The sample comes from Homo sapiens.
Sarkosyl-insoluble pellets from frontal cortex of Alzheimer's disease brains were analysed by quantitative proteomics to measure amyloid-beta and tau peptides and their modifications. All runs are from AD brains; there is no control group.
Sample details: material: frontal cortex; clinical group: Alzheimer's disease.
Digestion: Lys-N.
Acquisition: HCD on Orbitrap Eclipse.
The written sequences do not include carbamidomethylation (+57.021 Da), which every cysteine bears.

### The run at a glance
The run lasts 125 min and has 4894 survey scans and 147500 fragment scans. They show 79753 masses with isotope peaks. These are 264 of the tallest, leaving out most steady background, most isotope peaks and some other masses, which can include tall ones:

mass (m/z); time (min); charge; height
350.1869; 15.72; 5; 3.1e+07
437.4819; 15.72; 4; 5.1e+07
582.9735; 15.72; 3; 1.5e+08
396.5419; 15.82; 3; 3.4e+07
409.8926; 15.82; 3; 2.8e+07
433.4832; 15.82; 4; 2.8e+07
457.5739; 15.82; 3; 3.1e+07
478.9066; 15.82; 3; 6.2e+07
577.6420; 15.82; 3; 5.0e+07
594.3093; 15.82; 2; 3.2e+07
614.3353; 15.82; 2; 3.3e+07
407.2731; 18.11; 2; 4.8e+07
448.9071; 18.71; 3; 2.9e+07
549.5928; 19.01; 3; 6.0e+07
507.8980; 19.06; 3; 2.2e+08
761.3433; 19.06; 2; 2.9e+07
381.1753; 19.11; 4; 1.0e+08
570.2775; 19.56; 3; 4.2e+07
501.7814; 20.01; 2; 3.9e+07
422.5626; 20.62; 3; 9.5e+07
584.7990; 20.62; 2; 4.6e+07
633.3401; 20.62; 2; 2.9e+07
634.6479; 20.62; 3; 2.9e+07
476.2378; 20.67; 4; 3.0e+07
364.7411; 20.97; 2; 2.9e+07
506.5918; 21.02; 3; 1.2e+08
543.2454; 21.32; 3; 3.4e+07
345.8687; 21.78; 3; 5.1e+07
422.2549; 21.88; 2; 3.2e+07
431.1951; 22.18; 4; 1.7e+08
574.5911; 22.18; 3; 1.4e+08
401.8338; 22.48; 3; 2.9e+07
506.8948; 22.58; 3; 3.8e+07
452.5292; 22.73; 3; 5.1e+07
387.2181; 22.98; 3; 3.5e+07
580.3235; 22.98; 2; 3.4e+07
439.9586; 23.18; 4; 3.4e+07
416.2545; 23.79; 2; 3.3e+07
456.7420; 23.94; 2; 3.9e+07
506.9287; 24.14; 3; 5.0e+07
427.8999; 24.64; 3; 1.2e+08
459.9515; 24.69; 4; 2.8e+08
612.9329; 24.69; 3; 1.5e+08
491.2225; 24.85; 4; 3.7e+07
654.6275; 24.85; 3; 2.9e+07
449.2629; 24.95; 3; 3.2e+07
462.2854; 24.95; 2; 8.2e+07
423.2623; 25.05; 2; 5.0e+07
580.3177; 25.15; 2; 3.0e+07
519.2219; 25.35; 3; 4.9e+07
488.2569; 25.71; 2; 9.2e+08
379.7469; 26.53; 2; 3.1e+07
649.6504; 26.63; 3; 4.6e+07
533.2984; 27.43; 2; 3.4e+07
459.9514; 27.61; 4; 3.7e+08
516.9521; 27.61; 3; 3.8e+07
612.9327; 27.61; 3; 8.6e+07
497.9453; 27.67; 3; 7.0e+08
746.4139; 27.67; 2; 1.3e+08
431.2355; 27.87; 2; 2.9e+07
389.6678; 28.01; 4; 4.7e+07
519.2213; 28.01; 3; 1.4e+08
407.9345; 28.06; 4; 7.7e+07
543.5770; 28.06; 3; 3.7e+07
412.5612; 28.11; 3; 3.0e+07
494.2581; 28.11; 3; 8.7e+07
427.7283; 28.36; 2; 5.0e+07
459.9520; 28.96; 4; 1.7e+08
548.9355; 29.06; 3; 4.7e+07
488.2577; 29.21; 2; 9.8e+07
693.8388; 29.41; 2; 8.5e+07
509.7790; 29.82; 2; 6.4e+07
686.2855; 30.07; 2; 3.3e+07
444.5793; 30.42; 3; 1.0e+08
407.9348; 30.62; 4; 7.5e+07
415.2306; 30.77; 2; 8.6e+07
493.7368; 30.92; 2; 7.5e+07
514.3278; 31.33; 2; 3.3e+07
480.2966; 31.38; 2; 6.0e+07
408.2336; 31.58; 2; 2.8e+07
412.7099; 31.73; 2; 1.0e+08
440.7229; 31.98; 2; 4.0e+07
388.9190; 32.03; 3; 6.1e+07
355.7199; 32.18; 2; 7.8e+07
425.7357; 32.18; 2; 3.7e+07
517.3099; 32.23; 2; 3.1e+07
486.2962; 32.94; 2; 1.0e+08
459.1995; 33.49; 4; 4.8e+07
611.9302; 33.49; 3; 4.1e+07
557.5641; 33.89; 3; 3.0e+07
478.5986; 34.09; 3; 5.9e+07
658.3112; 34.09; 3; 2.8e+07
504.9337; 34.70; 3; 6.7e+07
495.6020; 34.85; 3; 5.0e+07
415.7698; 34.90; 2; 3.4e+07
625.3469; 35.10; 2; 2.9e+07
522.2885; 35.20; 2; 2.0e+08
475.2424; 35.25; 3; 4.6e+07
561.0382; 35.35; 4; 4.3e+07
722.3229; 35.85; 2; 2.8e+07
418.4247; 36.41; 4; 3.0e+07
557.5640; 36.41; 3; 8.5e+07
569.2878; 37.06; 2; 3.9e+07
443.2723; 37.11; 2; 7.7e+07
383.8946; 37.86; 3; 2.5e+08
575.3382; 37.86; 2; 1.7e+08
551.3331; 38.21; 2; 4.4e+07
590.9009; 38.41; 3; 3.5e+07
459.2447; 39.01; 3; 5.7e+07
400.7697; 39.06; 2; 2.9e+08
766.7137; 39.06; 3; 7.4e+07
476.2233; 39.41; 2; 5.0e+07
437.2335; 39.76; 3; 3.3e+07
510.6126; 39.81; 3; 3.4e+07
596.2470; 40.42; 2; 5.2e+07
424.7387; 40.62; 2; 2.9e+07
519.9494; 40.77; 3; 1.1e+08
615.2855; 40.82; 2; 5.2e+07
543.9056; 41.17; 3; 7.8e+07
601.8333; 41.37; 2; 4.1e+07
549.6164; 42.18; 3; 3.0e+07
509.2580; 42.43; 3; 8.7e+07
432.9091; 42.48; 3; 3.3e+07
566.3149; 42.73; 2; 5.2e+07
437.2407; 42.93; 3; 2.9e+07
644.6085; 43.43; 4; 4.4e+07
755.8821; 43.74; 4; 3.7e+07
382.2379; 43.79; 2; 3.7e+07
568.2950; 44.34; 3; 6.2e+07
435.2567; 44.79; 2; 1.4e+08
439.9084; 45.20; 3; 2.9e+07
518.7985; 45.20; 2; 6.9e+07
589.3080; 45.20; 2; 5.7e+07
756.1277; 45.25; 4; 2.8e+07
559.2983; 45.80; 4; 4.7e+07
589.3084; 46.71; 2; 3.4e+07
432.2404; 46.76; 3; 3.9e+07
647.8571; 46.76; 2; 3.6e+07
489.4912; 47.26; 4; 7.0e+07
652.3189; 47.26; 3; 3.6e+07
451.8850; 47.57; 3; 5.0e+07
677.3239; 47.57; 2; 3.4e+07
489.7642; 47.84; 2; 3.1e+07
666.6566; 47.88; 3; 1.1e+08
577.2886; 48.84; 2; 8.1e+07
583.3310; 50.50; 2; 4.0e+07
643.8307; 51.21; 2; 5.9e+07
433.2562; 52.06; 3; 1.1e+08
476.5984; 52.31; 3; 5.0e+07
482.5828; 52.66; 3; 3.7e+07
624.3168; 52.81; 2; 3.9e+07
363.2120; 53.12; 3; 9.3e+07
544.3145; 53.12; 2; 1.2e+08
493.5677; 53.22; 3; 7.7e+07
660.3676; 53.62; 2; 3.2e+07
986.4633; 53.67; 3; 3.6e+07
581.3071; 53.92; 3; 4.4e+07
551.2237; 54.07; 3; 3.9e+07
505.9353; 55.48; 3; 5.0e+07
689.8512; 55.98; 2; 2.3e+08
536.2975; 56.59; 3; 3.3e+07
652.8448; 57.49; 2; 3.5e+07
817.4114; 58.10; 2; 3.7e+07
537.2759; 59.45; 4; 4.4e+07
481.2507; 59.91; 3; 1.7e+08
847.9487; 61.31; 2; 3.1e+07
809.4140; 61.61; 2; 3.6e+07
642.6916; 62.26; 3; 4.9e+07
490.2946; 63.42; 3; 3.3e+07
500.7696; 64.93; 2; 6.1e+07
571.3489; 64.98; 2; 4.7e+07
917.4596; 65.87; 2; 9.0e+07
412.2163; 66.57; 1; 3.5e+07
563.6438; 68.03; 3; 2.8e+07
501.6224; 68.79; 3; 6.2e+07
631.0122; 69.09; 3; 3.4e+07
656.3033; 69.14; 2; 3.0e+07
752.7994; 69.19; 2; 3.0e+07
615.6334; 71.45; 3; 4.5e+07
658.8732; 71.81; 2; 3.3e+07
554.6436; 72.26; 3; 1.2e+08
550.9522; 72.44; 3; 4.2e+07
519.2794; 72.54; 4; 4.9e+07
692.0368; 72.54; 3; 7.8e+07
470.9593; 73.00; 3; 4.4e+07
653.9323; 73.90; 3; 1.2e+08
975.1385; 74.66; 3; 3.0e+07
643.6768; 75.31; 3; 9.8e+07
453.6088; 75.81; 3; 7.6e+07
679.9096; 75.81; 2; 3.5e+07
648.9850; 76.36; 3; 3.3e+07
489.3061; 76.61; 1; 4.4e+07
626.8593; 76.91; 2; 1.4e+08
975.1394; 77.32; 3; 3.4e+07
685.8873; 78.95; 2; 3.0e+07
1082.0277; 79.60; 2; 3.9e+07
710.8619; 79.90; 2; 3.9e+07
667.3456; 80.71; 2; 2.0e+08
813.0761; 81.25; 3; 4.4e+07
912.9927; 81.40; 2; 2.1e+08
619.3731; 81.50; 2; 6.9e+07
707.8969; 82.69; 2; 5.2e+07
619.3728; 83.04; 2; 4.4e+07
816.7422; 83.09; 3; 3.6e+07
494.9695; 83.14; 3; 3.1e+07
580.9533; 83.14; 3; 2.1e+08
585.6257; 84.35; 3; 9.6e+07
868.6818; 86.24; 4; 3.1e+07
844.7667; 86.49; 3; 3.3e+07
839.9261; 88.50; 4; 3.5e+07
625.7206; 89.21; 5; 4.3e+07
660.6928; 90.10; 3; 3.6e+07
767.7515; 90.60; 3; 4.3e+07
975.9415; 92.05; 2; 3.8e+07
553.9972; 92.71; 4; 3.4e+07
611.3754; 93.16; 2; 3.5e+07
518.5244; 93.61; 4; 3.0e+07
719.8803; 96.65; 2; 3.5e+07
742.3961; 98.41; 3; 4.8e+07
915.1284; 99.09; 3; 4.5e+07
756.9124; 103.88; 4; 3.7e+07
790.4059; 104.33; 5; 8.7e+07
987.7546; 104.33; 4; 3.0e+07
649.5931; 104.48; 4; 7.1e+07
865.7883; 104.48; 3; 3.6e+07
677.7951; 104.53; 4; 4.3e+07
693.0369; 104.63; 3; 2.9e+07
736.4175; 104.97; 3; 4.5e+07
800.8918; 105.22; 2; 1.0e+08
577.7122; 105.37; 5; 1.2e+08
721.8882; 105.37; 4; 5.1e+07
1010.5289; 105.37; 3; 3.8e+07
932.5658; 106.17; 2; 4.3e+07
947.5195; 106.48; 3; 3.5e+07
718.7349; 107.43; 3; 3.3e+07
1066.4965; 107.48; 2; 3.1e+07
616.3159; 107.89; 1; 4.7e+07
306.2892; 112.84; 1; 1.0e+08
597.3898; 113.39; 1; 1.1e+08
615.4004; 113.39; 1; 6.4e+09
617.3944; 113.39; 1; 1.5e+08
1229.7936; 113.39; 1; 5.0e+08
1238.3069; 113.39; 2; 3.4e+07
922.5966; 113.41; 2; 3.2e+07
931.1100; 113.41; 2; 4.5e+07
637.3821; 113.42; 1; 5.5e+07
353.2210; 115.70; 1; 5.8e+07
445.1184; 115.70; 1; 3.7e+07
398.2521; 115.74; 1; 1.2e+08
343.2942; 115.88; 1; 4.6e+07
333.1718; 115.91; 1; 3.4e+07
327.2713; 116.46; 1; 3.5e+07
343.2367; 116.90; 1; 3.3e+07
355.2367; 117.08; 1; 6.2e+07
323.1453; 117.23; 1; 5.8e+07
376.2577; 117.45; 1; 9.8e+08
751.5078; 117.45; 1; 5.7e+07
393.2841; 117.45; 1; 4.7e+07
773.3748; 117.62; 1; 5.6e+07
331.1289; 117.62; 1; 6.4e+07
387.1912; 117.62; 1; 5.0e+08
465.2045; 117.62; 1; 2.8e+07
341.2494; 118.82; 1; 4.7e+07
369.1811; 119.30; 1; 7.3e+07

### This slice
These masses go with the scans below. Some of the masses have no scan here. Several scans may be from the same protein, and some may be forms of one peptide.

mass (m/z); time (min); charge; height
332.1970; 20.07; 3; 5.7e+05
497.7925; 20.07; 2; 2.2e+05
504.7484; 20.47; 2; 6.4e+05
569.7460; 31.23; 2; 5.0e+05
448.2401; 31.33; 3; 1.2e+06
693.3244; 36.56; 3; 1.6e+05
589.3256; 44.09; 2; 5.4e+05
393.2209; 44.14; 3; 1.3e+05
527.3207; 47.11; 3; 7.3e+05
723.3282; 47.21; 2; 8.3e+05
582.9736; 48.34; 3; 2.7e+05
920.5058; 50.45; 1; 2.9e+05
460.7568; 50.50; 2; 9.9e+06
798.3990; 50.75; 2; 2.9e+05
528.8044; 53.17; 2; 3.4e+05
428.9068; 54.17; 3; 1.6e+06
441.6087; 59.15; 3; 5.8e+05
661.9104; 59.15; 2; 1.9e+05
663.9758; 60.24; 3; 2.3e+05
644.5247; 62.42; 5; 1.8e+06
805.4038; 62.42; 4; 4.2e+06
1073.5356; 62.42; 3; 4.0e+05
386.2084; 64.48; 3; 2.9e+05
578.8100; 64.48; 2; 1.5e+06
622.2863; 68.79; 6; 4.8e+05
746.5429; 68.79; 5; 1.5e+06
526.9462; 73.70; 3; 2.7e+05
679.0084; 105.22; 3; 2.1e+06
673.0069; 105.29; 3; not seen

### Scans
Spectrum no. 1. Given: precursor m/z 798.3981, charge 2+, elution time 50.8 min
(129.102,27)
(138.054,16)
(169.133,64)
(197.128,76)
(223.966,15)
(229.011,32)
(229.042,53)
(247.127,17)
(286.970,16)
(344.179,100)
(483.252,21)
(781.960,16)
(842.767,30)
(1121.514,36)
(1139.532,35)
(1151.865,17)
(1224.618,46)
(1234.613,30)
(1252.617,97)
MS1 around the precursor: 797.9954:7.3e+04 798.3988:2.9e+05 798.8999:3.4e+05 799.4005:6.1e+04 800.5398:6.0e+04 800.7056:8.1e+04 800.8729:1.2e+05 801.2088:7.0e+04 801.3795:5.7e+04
Assignments:
y2	247.127
y3	344.179
b5	483.252
b12	1139.532
b13	1252.617
b12-18	1121.514
b13-18	1234.613
a13	1224.618
internal-PV-28	169.133
internal-PV	197.128
First choice: KGAPEPGTQDASIPVE
Conf.: 0.90
Source protein: NAD-dependent protein deacylase sirtuin-5, mitochondrial (SIRT5, Q9NXA8)

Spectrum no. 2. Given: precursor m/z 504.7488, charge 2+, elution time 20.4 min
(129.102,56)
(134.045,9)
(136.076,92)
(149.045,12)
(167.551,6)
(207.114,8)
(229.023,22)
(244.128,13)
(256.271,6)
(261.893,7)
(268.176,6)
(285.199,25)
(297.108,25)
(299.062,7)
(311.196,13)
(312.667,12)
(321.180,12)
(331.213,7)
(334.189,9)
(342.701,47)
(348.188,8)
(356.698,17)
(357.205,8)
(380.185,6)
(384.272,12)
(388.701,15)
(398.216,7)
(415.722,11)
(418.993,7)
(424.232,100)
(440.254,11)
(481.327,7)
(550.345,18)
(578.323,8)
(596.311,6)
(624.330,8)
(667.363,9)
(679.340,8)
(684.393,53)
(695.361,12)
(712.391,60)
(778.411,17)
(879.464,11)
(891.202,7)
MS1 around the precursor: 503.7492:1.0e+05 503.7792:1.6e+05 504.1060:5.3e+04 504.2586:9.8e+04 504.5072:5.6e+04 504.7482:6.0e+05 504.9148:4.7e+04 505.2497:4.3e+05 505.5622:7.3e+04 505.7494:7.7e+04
Assignments:
y1	134.045
y2	297.108
b2	285.199
b3	384.272
b4	481.327
b5^2	321.180
b6	712.391
b6^2	356.698
b2-17	268.176
b5-17	624.330
b5-17^2	312.667
b6-17	695.361
b6-17^2	348.188
a6	684.393
Y immonium	136.076
First choice: KRVPCAYD
Conf.: 0.99
Source protein: Crk-like protein (CRKL, P46109)

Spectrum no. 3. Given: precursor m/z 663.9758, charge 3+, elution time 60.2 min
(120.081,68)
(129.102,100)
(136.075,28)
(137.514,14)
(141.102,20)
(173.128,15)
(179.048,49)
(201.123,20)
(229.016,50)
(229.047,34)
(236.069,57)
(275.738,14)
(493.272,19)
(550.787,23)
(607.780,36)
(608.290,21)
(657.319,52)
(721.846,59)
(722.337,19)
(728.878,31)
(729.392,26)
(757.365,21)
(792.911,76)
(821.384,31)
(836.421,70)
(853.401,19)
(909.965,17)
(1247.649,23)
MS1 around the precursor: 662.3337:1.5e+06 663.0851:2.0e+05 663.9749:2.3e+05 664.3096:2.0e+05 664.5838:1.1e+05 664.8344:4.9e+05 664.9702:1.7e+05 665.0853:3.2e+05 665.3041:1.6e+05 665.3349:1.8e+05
Assignments:
y1	179.048
y2	236.069
b11^2	607.780
b12^2	657.319
b13^2	721.846
b14^2	757.365
b15^2	821.384
First choice: KEGAREEDLDAVEAQIGC
Conf.: 0.90
Source protein: F-box only protein 3 (FBXO3, Q9UK99)

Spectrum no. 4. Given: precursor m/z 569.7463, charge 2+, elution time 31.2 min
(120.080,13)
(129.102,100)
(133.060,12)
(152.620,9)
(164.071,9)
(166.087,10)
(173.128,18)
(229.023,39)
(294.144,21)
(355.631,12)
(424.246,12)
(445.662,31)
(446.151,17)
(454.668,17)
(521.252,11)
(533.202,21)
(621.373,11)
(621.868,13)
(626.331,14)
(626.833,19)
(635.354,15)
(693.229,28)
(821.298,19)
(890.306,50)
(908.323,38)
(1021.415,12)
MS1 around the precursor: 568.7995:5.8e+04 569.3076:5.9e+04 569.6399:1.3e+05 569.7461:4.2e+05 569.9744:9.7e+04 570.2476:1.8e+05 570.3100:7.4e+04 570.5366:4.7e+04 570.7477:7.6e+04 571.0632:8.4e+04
Assignments:
b4	533.202
b5	693.229
b6	821.298
b7	908.323
b7^2	454.668
b8	1021.415
b7-18	890.306
b7-18^2	445.662
b7-17^2	446.151
First choice: KCEDCQSLV
Conf.: 0.99
Source protein: NAD-dependent protein deacetylase sirtuin-2 (SIRT2, Q8IXJ6)

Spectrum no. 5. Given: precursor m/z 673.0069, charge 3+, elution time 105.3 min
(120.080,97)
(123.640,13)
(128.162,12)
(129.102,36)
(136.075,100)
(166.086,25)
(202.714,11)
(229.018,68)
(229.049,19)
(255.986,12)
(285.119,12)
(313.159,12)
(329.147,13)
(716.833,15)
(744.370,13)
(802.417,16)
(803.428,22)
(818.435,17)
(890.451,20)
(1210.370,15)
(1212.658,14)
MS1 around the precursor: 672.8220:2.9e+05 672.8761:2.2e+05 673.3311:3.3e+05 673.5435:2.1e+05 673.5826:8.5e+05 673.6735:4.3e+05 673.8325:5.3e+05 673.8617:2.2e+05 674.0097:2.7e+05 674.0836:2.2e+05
Assignments:
y1	166.086
y2	329.147
b6	802.417
b10	1212.658
F immonium	120.080
Y immonium	136.075
First choice: KYHLPYPEAIFEISYF
Conf.: 0.90
Source protein: NAD-dependent protein deacetylase sirtuin-2 (SIRT2, Q8IXJ6)

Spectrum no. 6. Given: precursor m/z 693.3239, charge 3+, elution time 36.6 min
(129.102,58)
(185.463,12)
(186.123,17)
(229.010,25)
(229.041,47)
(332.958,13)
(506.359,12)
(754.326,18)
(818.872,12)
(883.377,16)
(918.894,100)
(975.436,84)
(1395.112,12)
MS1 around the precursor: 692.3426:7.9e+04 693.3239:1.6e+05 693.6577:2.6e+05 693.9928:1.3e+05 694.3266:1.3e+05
Assignments:
y12^2	754.326
y14^2	883.377
y15^2	918.894
y16^2	975.436
First choice: KLAEEESCREDVTRVCP
Conf.: 0.90
Source protein: Golgi apparatus protein 1 (GLG1, Q92896)

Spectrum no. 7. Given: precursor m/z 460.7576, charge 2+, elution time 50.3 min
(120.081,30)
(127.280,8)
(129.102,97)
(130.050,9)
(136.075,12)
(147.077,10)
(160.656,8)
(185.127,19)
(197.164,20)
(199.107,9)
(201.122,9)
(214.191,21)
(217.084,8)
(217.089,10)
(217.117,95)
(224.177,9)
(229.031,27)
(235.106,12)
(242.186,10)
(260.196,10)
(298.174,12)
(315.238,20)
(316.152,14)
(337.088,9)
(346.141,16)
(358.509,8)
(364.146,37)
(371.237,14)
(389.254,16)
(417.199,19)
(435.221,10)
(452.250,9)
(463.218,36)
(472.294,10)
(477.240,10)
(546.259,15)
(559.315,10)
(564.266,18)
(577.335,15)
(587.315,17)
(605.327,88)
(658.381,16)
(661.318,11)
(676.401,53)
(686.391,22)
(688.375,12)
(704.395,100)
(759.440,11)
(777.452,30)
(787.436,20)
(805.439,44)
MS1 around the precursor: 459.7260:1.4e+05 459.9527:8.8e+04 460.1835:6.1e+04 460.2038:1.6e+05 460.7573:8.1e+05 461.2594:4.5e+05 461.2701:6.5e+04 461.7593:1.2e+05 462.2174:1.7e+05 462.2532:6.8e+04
Assignments:
y2	217.117
b2	242.186
b3	389.254
b5	605.327
b6	704.395
b7	805.439
y2-18	199.107
y3-18	298.174
y6-18	661.318
b2-18	224.177
b5-18	587.315
b6-18	686.391
b7-18	787.436
a2	214.191
a5	577.335
a6	676.401
a7	777.452
internal-VT	201.122
internal-FS	235.106
internal-SEV	316.152
internal-FSE-18	346.141
internal-FSE	364.146
internal-SEVT	417.199
internal-FSEV	463.218
F immonium	120.081
First choice: KIFSEVTP
Conf.: 0.99
Source protein: NAD-dependent protein deacetylase sirtuin-2 (SIRT2, Q8IXJ6)

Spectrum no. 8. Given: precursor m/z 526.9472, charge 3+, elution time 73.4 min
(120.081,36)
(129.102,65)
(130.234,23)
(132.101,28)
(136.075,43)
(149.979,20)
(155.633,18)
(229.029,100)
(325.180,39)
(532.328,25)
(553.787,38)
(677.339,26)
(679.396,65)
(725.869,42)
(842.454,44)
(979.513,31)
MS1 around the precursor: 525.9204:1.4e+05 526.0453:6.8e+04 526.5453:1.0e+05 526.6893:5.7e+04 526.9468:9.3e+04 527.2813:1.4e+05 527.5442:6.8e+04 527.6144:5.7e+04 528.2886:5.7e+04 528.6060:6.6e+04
Assignments:
y1	132.101
y4	532.328
y5	679.396
y6	842.454
y7	979.513
y10^2	677.339
y11^2	725.869
F immonium	120.081
Y immonium	136.075
First choice: KPTICHYFMRLL
Conf.: 0.99
Source protein: NAD-dependent protein deacetylase sirtuin-2 (SIRT2, Q8IXJ6)

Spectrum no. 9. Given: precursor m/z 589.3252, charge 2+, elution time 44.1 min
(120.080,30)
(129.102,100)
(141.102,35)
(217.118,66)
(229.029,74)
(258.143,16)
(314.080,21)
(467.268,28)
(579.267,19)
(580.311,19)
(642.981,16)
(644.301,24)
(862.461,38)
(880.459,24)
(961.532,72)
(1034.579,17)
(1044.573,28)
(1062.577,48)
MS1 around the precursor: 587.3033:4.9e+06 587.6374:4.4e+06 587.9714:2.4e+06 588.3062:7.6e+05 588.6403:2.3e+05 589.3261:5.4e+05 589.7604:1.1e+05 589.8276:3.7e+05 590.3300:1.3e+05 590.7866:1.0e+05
Relative to scan 7, this peptide measures about 257.14 Da heavier. Shared peaks include that scan's y2. Moved by the same mass: that scan's b5 to 862.461 (b7 here), b6 to 961.532 (b8 here), b7 to 1062.577 (b9 here).
Assignments:
y2	217.118
b2	258.143
b7	862.461
b8	961.532
b9	1062.577
b9-18	1044.573
a9	1034.579
p-18^2	580.311
F immonium	120.080
First choice: KEKIFSEVTP
Conf.: 0.90
Source protein: NAD-dependent protein deacetylase sirtuin-2 (SIRT2, Q8IXJ6)

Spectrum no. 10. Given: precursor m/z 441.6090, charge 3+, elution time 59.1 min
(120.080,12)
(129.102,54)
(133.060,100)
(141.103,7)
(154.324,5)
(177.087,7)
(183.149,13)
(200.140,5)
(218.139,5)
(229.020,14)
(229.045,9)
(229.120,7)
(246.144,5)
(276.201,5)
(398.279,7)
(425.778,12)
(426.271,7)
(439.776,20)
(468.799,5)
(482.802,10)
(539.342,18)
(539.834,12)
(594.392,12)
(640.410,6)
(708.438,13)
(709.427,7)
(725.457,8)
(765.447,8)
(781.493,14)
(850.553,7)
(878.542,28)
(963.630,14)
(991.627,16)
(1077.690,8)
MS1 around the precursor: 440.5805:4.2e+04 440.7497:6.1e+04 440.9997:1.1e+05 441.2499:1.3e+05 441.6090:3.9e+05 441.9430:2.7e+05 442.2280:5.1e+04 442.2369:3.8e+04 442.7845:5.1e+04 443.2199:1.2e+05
Assignments:
y1	133.060
y2	246.144
y6	725.457
b2	200.140
b9^2	482.802
b10	1077.690
b10^2	539.342
y2-17	229.120
y6-17	708.438
First choice: KAPLSTPRLLIN
Conf.: 0.90
Source protein: NAD-dependent protein deacetylase sirtuin-2 (SIRT2, Q8IXJ6)

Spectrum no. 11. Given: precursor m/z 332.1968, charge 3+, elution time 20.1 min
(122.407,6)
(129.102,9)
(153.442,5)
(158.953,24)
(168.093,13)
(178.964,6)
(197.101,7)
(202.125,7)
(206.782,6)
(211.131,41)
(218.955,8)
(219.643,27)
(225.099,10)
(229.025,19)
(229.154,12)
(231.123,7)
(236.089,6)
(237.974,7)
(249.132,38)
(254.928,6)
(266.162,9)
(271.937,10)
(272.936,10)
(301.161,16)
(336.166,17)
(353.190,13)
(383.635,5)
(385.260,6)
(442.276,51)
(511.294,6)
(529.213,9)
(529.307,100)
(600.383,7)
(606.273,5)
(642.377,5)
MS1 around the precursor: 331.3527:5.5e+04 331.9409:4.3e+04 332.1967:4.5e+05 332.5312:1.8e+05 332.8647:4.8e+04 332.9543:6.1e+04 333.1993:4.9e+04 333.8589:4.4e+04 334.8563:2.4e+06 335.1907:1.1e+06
Assignments:
y2	229.154
y3	385.260
y4	442.276
y5	529.307
b2	266.162
b3	353.190
y5-18	511.294
b2-17	249.132
b3-17	336.166
b3-18^2	168.093
internal-HS-28	197.101
internal-HS	225.099
internal-SGR	301.161
First choice: KHSLSGRPL
Conf.: 0.99
Source protein: Heterogeneous nuclear ribonucleoprotein M (HNRNPM, P52272)

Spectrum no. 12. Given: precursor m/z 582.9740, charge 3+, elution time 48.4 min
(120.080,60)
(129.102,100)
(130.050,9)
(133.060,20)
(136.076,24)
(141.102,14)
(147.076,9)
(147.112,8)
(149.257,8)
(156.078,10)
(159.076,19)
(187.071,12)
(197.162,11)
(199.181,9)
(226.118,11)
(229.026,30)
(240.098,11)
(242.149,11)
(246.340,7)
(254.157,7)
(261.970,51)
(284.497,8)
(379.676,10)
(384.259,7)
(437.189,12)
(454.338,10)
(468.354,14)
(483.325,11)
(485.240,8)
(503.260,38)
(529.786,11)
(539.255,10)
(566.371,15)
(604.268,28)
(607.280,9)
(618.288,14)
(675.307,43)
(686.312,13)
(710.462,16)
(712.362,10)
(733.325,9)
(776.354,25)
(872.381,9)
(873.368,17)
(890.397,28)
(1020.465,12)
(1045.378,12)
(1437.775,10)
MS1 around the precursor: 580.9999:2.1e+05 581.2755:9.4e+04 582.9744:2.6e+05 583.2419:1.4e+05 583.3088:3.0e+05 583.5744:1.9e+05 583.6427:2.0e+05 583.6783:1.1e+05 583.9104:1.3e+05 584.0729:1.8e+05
Assignments:
y1	147.076
y4	503.260
y5	618.288
y6	675.307
y7	776.354
y8	890.397
b4	454.338
b6	710.462
y1-17	130.050
y4-18	485.240
y7-18^2	379.676
y8-18	872.381
y8-17	873.368
y8-17^2	437.189
F immonium	120.080
First choice: KVLLQQFNTGDERAQ
Conf.: 0.99
Source protein: Rap guanine nucleotide exchange factor 4 (RAPGEF4, Q8WZA2)

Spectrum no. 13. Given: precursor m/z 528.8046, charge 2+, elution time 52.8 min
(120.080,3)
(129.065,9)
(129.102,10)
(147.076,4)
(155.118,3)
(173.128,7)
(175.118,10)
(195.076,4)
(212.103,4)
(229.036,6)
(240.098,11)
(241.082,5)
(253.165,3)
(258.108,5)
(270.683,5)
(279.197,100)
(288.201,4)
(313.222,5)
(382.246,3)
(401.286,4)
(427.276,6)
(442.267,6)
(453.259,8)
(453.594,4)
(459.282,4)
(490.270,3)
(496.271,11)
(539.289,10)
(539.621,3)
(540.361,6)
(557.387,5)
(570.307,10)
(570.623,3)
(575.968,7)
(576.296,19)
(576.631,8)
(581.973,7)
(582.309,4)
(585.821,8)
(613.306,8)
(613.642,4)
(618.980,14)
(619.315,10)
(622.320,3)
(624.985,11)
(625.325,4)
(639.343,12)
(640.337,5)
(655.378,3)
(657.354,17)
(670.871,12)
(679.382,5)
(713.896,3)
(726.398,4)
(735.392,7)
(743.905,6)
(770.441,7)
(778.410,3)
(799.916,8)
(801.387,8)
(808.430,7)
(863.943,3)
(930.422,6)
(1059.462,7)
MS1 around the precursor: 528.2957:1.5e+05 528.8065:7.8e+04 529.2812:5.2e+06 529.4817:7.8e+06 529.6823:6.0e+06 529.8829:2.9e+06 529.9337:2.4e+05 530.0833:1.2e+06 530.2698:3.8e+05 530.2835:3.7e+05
Assignments:
y6	657.354
b3	313.222
y6-18	639.343
b4-18	382.246
First choice: KALSHLSTTV
Conf.: 0.60
Source protein: Rap guanine nucleotide exchange factor 4 (RAPGEF4, Q8WZA2), if the peptide is right

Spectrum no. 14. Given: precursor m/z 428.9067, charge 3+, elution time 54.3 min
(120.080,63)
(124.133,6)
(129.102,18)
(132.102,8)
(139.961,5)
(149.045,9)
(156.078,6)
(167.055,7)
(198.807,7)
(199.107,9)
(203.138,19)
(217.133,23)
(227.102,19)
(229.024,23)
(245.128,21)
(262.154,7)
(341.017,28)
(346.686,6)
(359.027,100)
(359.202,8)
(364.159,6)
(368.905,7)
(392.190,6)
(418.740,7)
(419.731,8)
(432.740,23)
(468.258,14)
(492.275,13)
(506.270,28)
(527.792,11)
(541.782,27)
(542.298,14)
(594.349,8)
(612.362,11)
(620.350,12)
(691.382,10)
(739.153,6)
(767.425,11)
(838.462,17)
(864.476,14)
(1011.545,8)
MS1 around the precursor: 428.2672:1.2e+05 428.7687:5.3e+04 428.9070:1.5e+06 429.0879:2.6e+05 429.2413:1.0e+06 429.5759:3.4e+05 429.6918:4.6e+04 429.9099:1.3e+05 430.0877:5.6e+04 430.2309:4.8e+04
Assignments:
y2	203.138
b2^2	129.102
b5	620.350
b6^2	359.202
b7	864.476
b7^2	432.740
b8	1011.545
b8^2	506.270
b9^2	541.782
internal-HPE	364.159
F immonium	120.080
First choice: KKHPEPFFALA
Conf.: 0.99
Source protein: NAD-dependent protein deacetylase sirtuin-2 (SIRT2, Q8IXJ6)

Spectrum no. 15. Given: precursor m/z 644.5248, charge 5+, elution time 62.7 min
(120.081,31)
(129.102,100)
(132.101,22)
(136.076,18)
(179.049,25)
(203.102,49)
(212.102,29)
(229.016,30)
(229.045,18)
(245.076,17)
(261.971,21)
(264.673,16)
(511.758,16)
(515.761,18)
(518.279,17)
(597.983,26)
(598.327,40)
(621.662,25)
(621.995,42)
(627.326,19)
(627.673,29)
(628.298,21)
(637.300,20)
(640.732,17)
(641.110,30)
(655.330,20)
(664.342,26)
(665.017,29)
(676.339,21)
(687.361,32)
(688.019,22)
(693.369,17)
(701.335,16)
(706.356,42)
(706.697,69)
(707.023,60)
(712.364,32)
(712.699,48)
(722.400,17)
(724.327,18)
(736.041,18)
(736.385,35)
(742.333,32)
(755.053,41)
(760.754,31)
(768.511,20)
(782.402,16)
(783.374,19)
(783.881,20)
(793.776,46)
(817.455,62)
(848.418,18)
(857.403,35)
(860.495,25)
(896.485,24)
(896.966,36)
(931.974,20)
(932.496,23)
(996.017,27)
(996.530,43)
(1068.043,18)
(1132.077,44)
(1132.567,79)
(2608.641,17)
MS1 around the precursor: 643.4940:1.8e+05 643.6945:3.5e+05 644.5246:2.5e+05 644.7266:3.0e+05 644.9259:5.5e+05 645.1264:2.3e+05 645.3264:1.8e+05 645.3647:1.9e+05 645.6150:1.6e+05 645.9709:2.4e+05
Assignments:
y2	203.102
y9	857.403
b13^2	782.402
b15^2	896.485
b15^3	597.983
b16^2	931.974
b16^3	621.662
b17^2	996.017
b17^3	664.342
b18^3	693.369
b19^2	1068.043
b19^3	712.364
b20^3	736.041
b21^2	1132.077
b21^3	755.053
y7-18	628.298
y8-18	742.333
p-17^5	641.110
b16^3 isotope	621.995
b19^3 isotope	712.699
First choice: KELEDLVRREHASIDAQSGAGVPNPSTSASP
Conf.: 0.90
Source protein: NAD-dependent protein deacetylase sirtuin-2 (SIRT2, Q8IXJ6)

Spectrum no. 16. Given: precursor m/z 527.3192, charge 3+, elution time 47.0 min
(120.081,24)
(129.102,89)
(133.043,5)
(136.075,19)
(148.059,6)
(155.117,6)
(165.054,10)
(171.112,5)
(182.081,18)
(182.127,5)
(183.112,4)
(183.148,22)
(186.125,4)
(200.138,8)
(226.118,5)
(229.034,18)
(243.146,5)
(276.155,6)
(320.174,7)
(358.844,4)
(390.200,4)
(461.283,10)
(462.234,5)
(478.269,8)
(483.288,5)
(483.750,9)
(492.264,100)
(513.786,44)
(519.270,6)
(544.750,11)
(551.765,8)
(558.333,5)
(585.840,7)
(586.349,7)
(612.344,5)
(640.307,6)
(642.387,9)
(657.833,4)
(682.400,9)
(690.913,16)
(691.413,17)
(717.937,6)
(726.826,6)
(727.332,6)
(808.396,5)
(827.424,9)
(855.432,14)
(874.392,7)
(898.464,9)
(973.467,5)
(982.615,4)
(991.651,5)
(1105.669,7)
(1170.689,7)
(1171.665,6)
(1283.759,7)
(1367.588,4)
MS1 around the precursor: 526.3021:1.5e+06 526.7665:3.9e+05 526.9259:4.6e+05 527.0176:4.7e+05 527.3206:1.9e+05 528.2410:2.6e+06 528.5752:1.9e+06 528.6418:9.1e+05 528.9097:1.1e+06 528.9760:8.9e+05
Assignments:
y1	148.059
y2	276.155
y3	390.200
y8	982.615
y10	1170.689
y10^2	585.840
y11	1283.759
y11^2	642.387
y12^2	690.913
b2	200.138
y8-17^2	483.288
y12-17^2	682.400
b2-18	182.127
b2-17	183.112
y12^2 isotope	691.413
First choice: KAPLSTPRLLINKE
Conf.: 0.90
Source protein: NAD-dependent protein deacetylase sirtuin-2 (SIRT2, Q8IXJ6)

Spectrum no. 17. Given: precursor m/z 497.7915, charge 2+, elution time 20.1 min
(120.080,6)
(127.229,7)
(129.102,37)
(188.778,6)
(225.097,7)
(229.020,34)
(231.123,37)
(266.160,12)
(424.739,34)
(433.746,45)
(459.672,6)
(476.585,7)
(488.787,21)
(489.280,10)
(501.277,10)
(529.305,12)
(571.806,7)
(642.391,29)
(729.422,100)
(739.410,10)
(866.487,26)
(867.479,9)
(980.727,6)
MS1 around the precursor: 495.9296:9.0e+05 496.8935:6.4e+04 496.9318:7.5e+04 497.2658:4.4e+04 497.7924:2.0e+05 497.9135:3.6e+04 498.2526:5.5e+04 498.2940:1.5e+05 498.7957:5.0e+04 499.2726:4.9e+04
Assignments:
y5	529.305
y6	642.391
y7	729.422
y8	866.487
y8^2	433.746
b2	266.160
y8-18^2	424.739
p-18^2	488.787
p-17^2	489.280
internal-HS	225.097
First choice: KHSLSGRPL
Conf.: 0.99
Source protein: Heterogeneous nuclear ribonucleoprotein M (HNRNPM, P52272)

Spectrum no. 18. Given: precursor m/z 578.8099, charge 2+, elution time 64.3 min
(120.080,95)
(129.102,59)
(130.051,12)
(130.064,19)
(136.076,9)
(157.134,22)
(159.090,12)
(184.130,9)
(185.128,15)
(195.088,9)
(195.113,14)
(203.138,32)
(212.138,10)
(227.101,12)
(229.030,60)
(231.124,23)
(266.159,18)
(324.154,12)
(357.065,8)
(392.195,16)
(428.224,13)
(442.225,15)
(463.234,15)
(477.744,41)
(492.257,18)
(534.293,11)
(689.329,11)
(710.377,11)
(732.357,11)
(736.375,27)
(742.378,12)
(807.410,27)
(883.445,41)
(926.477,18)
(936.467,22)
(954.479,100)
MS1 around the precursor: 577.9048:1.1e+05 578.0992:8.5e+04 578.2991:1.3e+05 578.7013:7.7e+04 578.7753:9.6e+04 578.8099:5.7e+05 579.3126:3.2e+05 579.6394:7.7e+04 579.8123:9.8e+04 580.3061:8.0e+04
Compared with scan 14, this peptide measures about 128.09 Da lighter. The peaks in common include scan 14's y2. Moved by the same mass, divided by the ion's charge: scan 14's b5 to 492.257 (b4 here), b7 to 736.375 (b6 here), b8 to 883.445 (b7 here), b8^2 to 442.225 (b7^2 here), b9^2 to 477.744 (b8^2 here).
Assignments:
y2	203.138
b2	266.159
b4	492.257
b6	736.375
b7	883.445
b7^2	442.225
b8	954.479
b8^2	477.744
y2-18	185.128
b8-18	936.467
internal-PE	227.101
internal-PEP	324.154
internal-PFF	392.195
internal-PFFA	463.234
internal-PEPFFA	689.329
F immonium	120.080
First choice: KHPEPFFALA
Conf.: 0.99
Source protein: NAD-dependent protein deacetylase sirtuin-2 (SIRT2, Q8IXJ6)

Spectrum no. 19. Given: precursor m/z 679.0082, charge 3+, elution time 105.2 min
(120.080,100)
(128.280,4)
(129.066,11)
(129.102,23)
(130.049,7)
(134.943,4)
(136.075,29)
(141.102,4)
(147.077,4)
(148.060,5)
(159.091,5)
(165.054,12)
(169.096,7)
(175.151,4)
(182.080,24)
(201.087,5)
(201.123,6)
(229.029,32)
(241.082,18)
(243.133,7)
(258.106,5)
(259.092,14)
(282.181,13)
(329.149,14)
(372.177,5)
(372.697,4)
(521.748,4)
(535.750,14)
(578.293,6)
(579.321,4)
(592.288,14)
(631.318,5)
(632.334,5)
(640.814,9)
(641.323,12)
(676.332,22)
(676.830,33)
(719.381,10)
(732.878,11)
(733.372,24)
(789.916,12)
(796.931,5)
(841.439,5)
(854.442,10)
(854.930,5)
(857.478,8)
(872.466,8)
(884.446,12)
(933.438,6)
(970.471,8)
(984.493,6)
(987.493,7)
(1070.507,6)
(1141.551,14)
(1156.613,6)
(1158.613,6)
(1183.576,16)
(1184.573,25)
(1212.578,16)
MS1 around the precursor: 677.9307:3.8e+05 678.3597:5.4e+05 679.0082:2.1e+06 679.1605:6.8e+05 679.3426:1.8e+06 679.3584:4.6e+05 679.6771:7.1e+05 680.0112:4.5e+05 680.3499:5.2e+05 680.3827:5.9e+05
Assignments:
y1	182.080
y2	329.149
b8	933.438
b9	1070.507
b9^2	535.750
b10	1183.576
b10^2	592.288
b11^2	640.814
b12^2	676.332
b13^2	732.878
b3-17	282.181
b3-18^2	141.102
F immonium	120.080
Y immonium	136.075
b12^2 isotope	676.830
First choice: KIGDQEFDHLPALLEFY
Conf.: 0.99
Source protein: Crk-like protein (CRKL, P46109)

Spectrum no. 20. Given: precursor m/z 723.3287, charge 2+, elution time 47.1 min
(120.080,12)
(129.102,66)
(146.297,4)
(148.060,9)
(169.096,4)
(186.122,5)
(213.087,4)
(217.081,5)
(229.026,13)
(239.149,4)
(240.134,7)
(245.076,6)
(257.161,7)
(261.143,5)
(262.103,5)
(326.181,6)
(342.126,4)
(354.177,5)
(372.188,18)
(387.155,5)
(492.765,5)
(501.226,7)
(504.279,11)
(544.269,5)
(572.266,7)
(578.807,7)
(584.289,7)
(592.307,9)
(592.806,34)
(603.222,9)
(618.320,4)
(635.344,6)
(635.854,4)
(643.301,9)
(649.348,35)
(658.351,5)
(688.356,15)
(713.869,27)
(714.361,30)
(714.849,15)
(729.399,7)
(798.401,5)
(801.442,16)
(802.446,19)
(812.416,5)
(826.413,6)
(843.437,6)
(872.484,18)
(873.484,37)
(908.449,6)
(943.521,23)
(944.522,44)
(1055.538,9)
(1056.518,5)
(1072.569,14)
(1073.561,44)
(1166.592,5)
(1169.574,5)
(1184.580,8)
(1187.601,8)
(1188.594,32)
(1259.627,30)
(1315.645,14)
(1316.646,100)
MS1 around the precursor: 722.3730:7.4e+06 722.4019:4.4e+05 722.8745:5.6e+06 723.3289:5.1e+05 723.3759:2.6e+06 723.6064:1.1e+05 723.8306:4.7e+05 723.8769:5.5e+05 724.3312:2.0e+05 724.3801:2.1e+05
Assignments:
y1	148.060
y2	262.103
y5	603.222
b4	504.279
b6	729.399
b7	843.437
y2-17	245.076
b7-17	826.413
F immonium	120.080
First choice: KIFDPQNPDENE
Conf.: 0.90
Source protein: Crk-like protein (CRKL, P46109)

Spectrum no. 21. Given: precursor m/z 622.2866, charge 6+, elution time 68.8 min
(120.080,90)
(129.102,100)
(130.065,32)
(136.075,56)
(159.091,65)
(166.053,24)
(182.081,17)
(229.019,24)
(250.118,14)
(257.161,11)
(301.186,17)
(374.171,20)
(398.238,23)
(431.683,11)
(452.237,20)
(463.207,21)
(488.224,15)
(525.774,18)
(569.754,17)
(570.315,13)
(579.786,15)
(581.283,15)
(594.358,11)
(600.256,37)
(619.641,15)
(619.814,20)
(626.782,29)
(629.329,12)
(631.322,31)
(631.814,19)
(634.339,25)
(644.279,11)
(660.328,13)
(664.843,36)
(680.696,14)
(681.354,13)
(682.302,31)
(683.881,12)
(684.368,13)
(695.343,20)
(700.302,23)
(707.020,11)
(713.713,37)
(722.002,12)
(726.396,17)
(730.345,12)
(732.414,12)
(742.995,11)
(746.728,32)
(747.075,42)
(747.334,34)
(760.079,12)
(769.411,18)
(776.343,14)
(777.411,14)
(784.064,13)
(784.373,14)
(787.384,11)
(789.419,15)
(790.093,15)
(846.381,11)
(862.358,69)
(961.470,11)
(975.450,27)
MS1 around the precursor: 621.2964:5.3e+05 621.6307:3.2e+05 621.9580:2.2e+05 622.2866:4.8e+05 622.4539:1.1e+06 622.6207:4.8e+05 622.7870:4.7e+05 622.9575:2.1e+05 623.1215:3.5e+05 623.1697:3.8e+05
Assignments:
y3	463.207
y4	600.256
y5	747.334
y5^2	374.171
y6	862.358
y6^2	431.683
y7	975.450
y7^2	488.224
y8^2	569.754
y9^2	626.782
b3	301.186
b4	398.238
b6	660.328
b8^2	452.237
b9^2	525.774
b11^2	631.322
b12^2	695.343
y10-17^2	682.302
b7-17	730.345
F immonium	120.080
Y immonium	136.075
W immonium	159.091
First choice: KTAPFDSRFPNQNQTRNCWQNYLDFHRCQ
Conf.: 0.99
Source protein: Cytochrome c oxidase subunit 6B1 (COX6B1, P14854)

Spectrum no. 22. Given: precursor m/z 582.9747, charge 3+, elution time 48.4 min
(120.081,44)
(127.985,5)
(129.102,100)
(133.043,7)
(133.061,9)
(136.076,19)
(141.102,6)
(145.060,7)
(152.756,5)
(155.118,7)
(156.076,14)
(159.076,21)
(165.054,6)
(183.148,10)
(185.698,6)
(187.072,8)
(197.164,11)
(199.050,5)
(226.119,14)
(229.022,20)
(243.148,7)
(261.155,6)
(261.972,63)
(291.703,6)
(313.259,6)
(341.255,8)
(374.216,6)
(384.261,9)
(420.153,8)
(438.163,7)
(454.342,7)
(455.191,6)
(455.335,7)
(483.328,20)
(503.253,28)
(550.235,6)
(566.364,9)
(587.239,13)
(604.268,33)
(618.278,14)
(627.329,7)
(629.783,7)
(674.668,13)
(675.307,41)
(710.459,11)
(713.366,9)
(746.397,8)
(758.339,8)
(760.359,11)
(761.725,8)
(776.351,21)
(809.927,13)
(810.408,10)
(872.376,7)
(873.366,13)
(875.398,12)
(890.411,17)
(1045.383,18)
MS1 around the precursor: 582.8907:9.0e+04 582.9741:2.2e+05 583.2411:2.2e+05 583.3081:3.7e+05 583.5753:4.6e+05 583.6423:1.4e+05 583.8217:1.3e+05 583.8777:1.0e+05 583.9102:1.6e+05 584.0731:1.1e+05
The same precursor as scan 12 and at about the same time. Recurring here: that scan's b4, b6, y4, y5, y6, y7 and y8.
Assignments:
y3	374.216
y4	503.253
y5	618.278
y6	675.307
y7	776.351
y8	890.411
y14^2	809.927
b3	341.255
b4	454.342
b5^2	291.703
b6	710.459
y7-18	758.339
y8-18	872.376
y8-17	873.366
a3	313.259
F immonium	120.081
First choice: KVLLQQFNTGDERAQ
Conf.: 0.99
Source protein: Rap guanine nucleotide exchange factor 4 (RAPGEF4, Q8WZA2)

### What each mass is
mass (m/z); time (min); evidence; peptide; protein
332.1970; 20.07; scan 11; KHSLSGRPL; HNRNPM
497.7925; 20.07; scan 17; KHSLSGRPL; HNRNPM
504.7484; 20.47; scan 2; KRVPCAYD; CRKL
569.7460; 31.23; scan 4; KCEDCQSLV; SIRT2
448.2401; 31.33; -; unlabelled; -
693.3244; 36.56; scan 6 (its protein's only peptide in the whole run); KLAEEESCREDVTRVCP; GLG1 (rests on one peptide)
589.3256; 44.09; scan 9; KEKIFSEVTP; SIRT2
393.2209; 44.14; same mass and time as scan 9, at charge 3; KEKIFSEVTP; SIRT2
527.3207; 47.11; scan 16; KAPLSTPRLLINKE; SIRT2
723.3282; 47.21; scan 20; KIFDPQNPDENE; CRKL
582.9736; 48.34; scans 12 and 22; KVLLQQFNTGDERAQ; RAPGEF4
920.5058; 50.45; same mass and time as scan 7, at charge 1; KIFSEVTP; SIRT2
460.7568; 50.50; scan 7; KIFSEVTP; SIRT2
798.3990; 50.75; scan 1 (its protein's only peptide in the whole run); KGAPEPGTQDASIPVE; SIRT5 (rests on one peptide)
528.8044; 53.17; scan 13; KALSHLSTTV (uncertain); RAPGEF4, if the peptide is right
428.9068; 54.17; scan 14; KKHPEPFFALA; SIRT2
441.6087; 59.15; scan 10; KAPLSTPRLLIN; SIRT2
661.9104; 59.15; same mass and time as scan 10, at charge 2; KAPLSTPRLLIN; SIRT2
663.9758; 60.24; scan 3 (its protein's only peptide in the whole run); KEGAREEDLDAVEAQIGC; FBXO3 (rests on one peptide)
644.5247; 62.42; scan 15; KELEDLVRREHASIDAQSGAGVPNPSTSASP; SIRT2
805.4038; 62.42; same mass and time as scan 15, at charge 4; KELEDLVRREHASIDAQSGAGVPNPSTSASP; SIRT2
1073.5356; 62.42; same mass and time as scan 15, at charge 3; KELEDLVRREHASIDAQSGAGVPNPSTSASP; SIRT2
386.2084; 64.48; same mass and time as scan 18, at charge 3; KHPEPFFALA; SIRT2
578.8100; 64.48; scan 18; KHPEPFFALA; SIRT2
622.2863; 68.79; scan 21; KTAPFDSRFPNQNQTRNCWQNYLDFHRCQ; COX6B1
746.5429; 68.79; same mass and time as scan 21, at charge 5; KTAPFDSRFPNQNQTRNCWQNYLDFHRCQ; COX6B1
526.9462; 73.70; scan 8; KPTICHYFMRLL; SIRT2
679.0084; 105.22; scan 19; KIGDQEFDHLPALLEFY; CRKL
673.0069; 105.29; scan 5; KYHLPYPEAIFEISYF; SIRT2

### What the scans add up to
- Scans 2, 19 and 20: 3 peptides of Crk-like protein (CRKL, P46109). These scans cover residues 72-88, 245-252 and 292-303 of its 303 residues.
- Scans 4, 5, 7, 8, 9, 10, 14, 15, 16 and 18: 10 peptides of NAD-dependent protein deacetylase sirtuin-2 (SIRT2, Q8IXJ6). These scans cover residues 109-135, 144-155, 210-228, 275-288 and 339-369 of its 389 residues.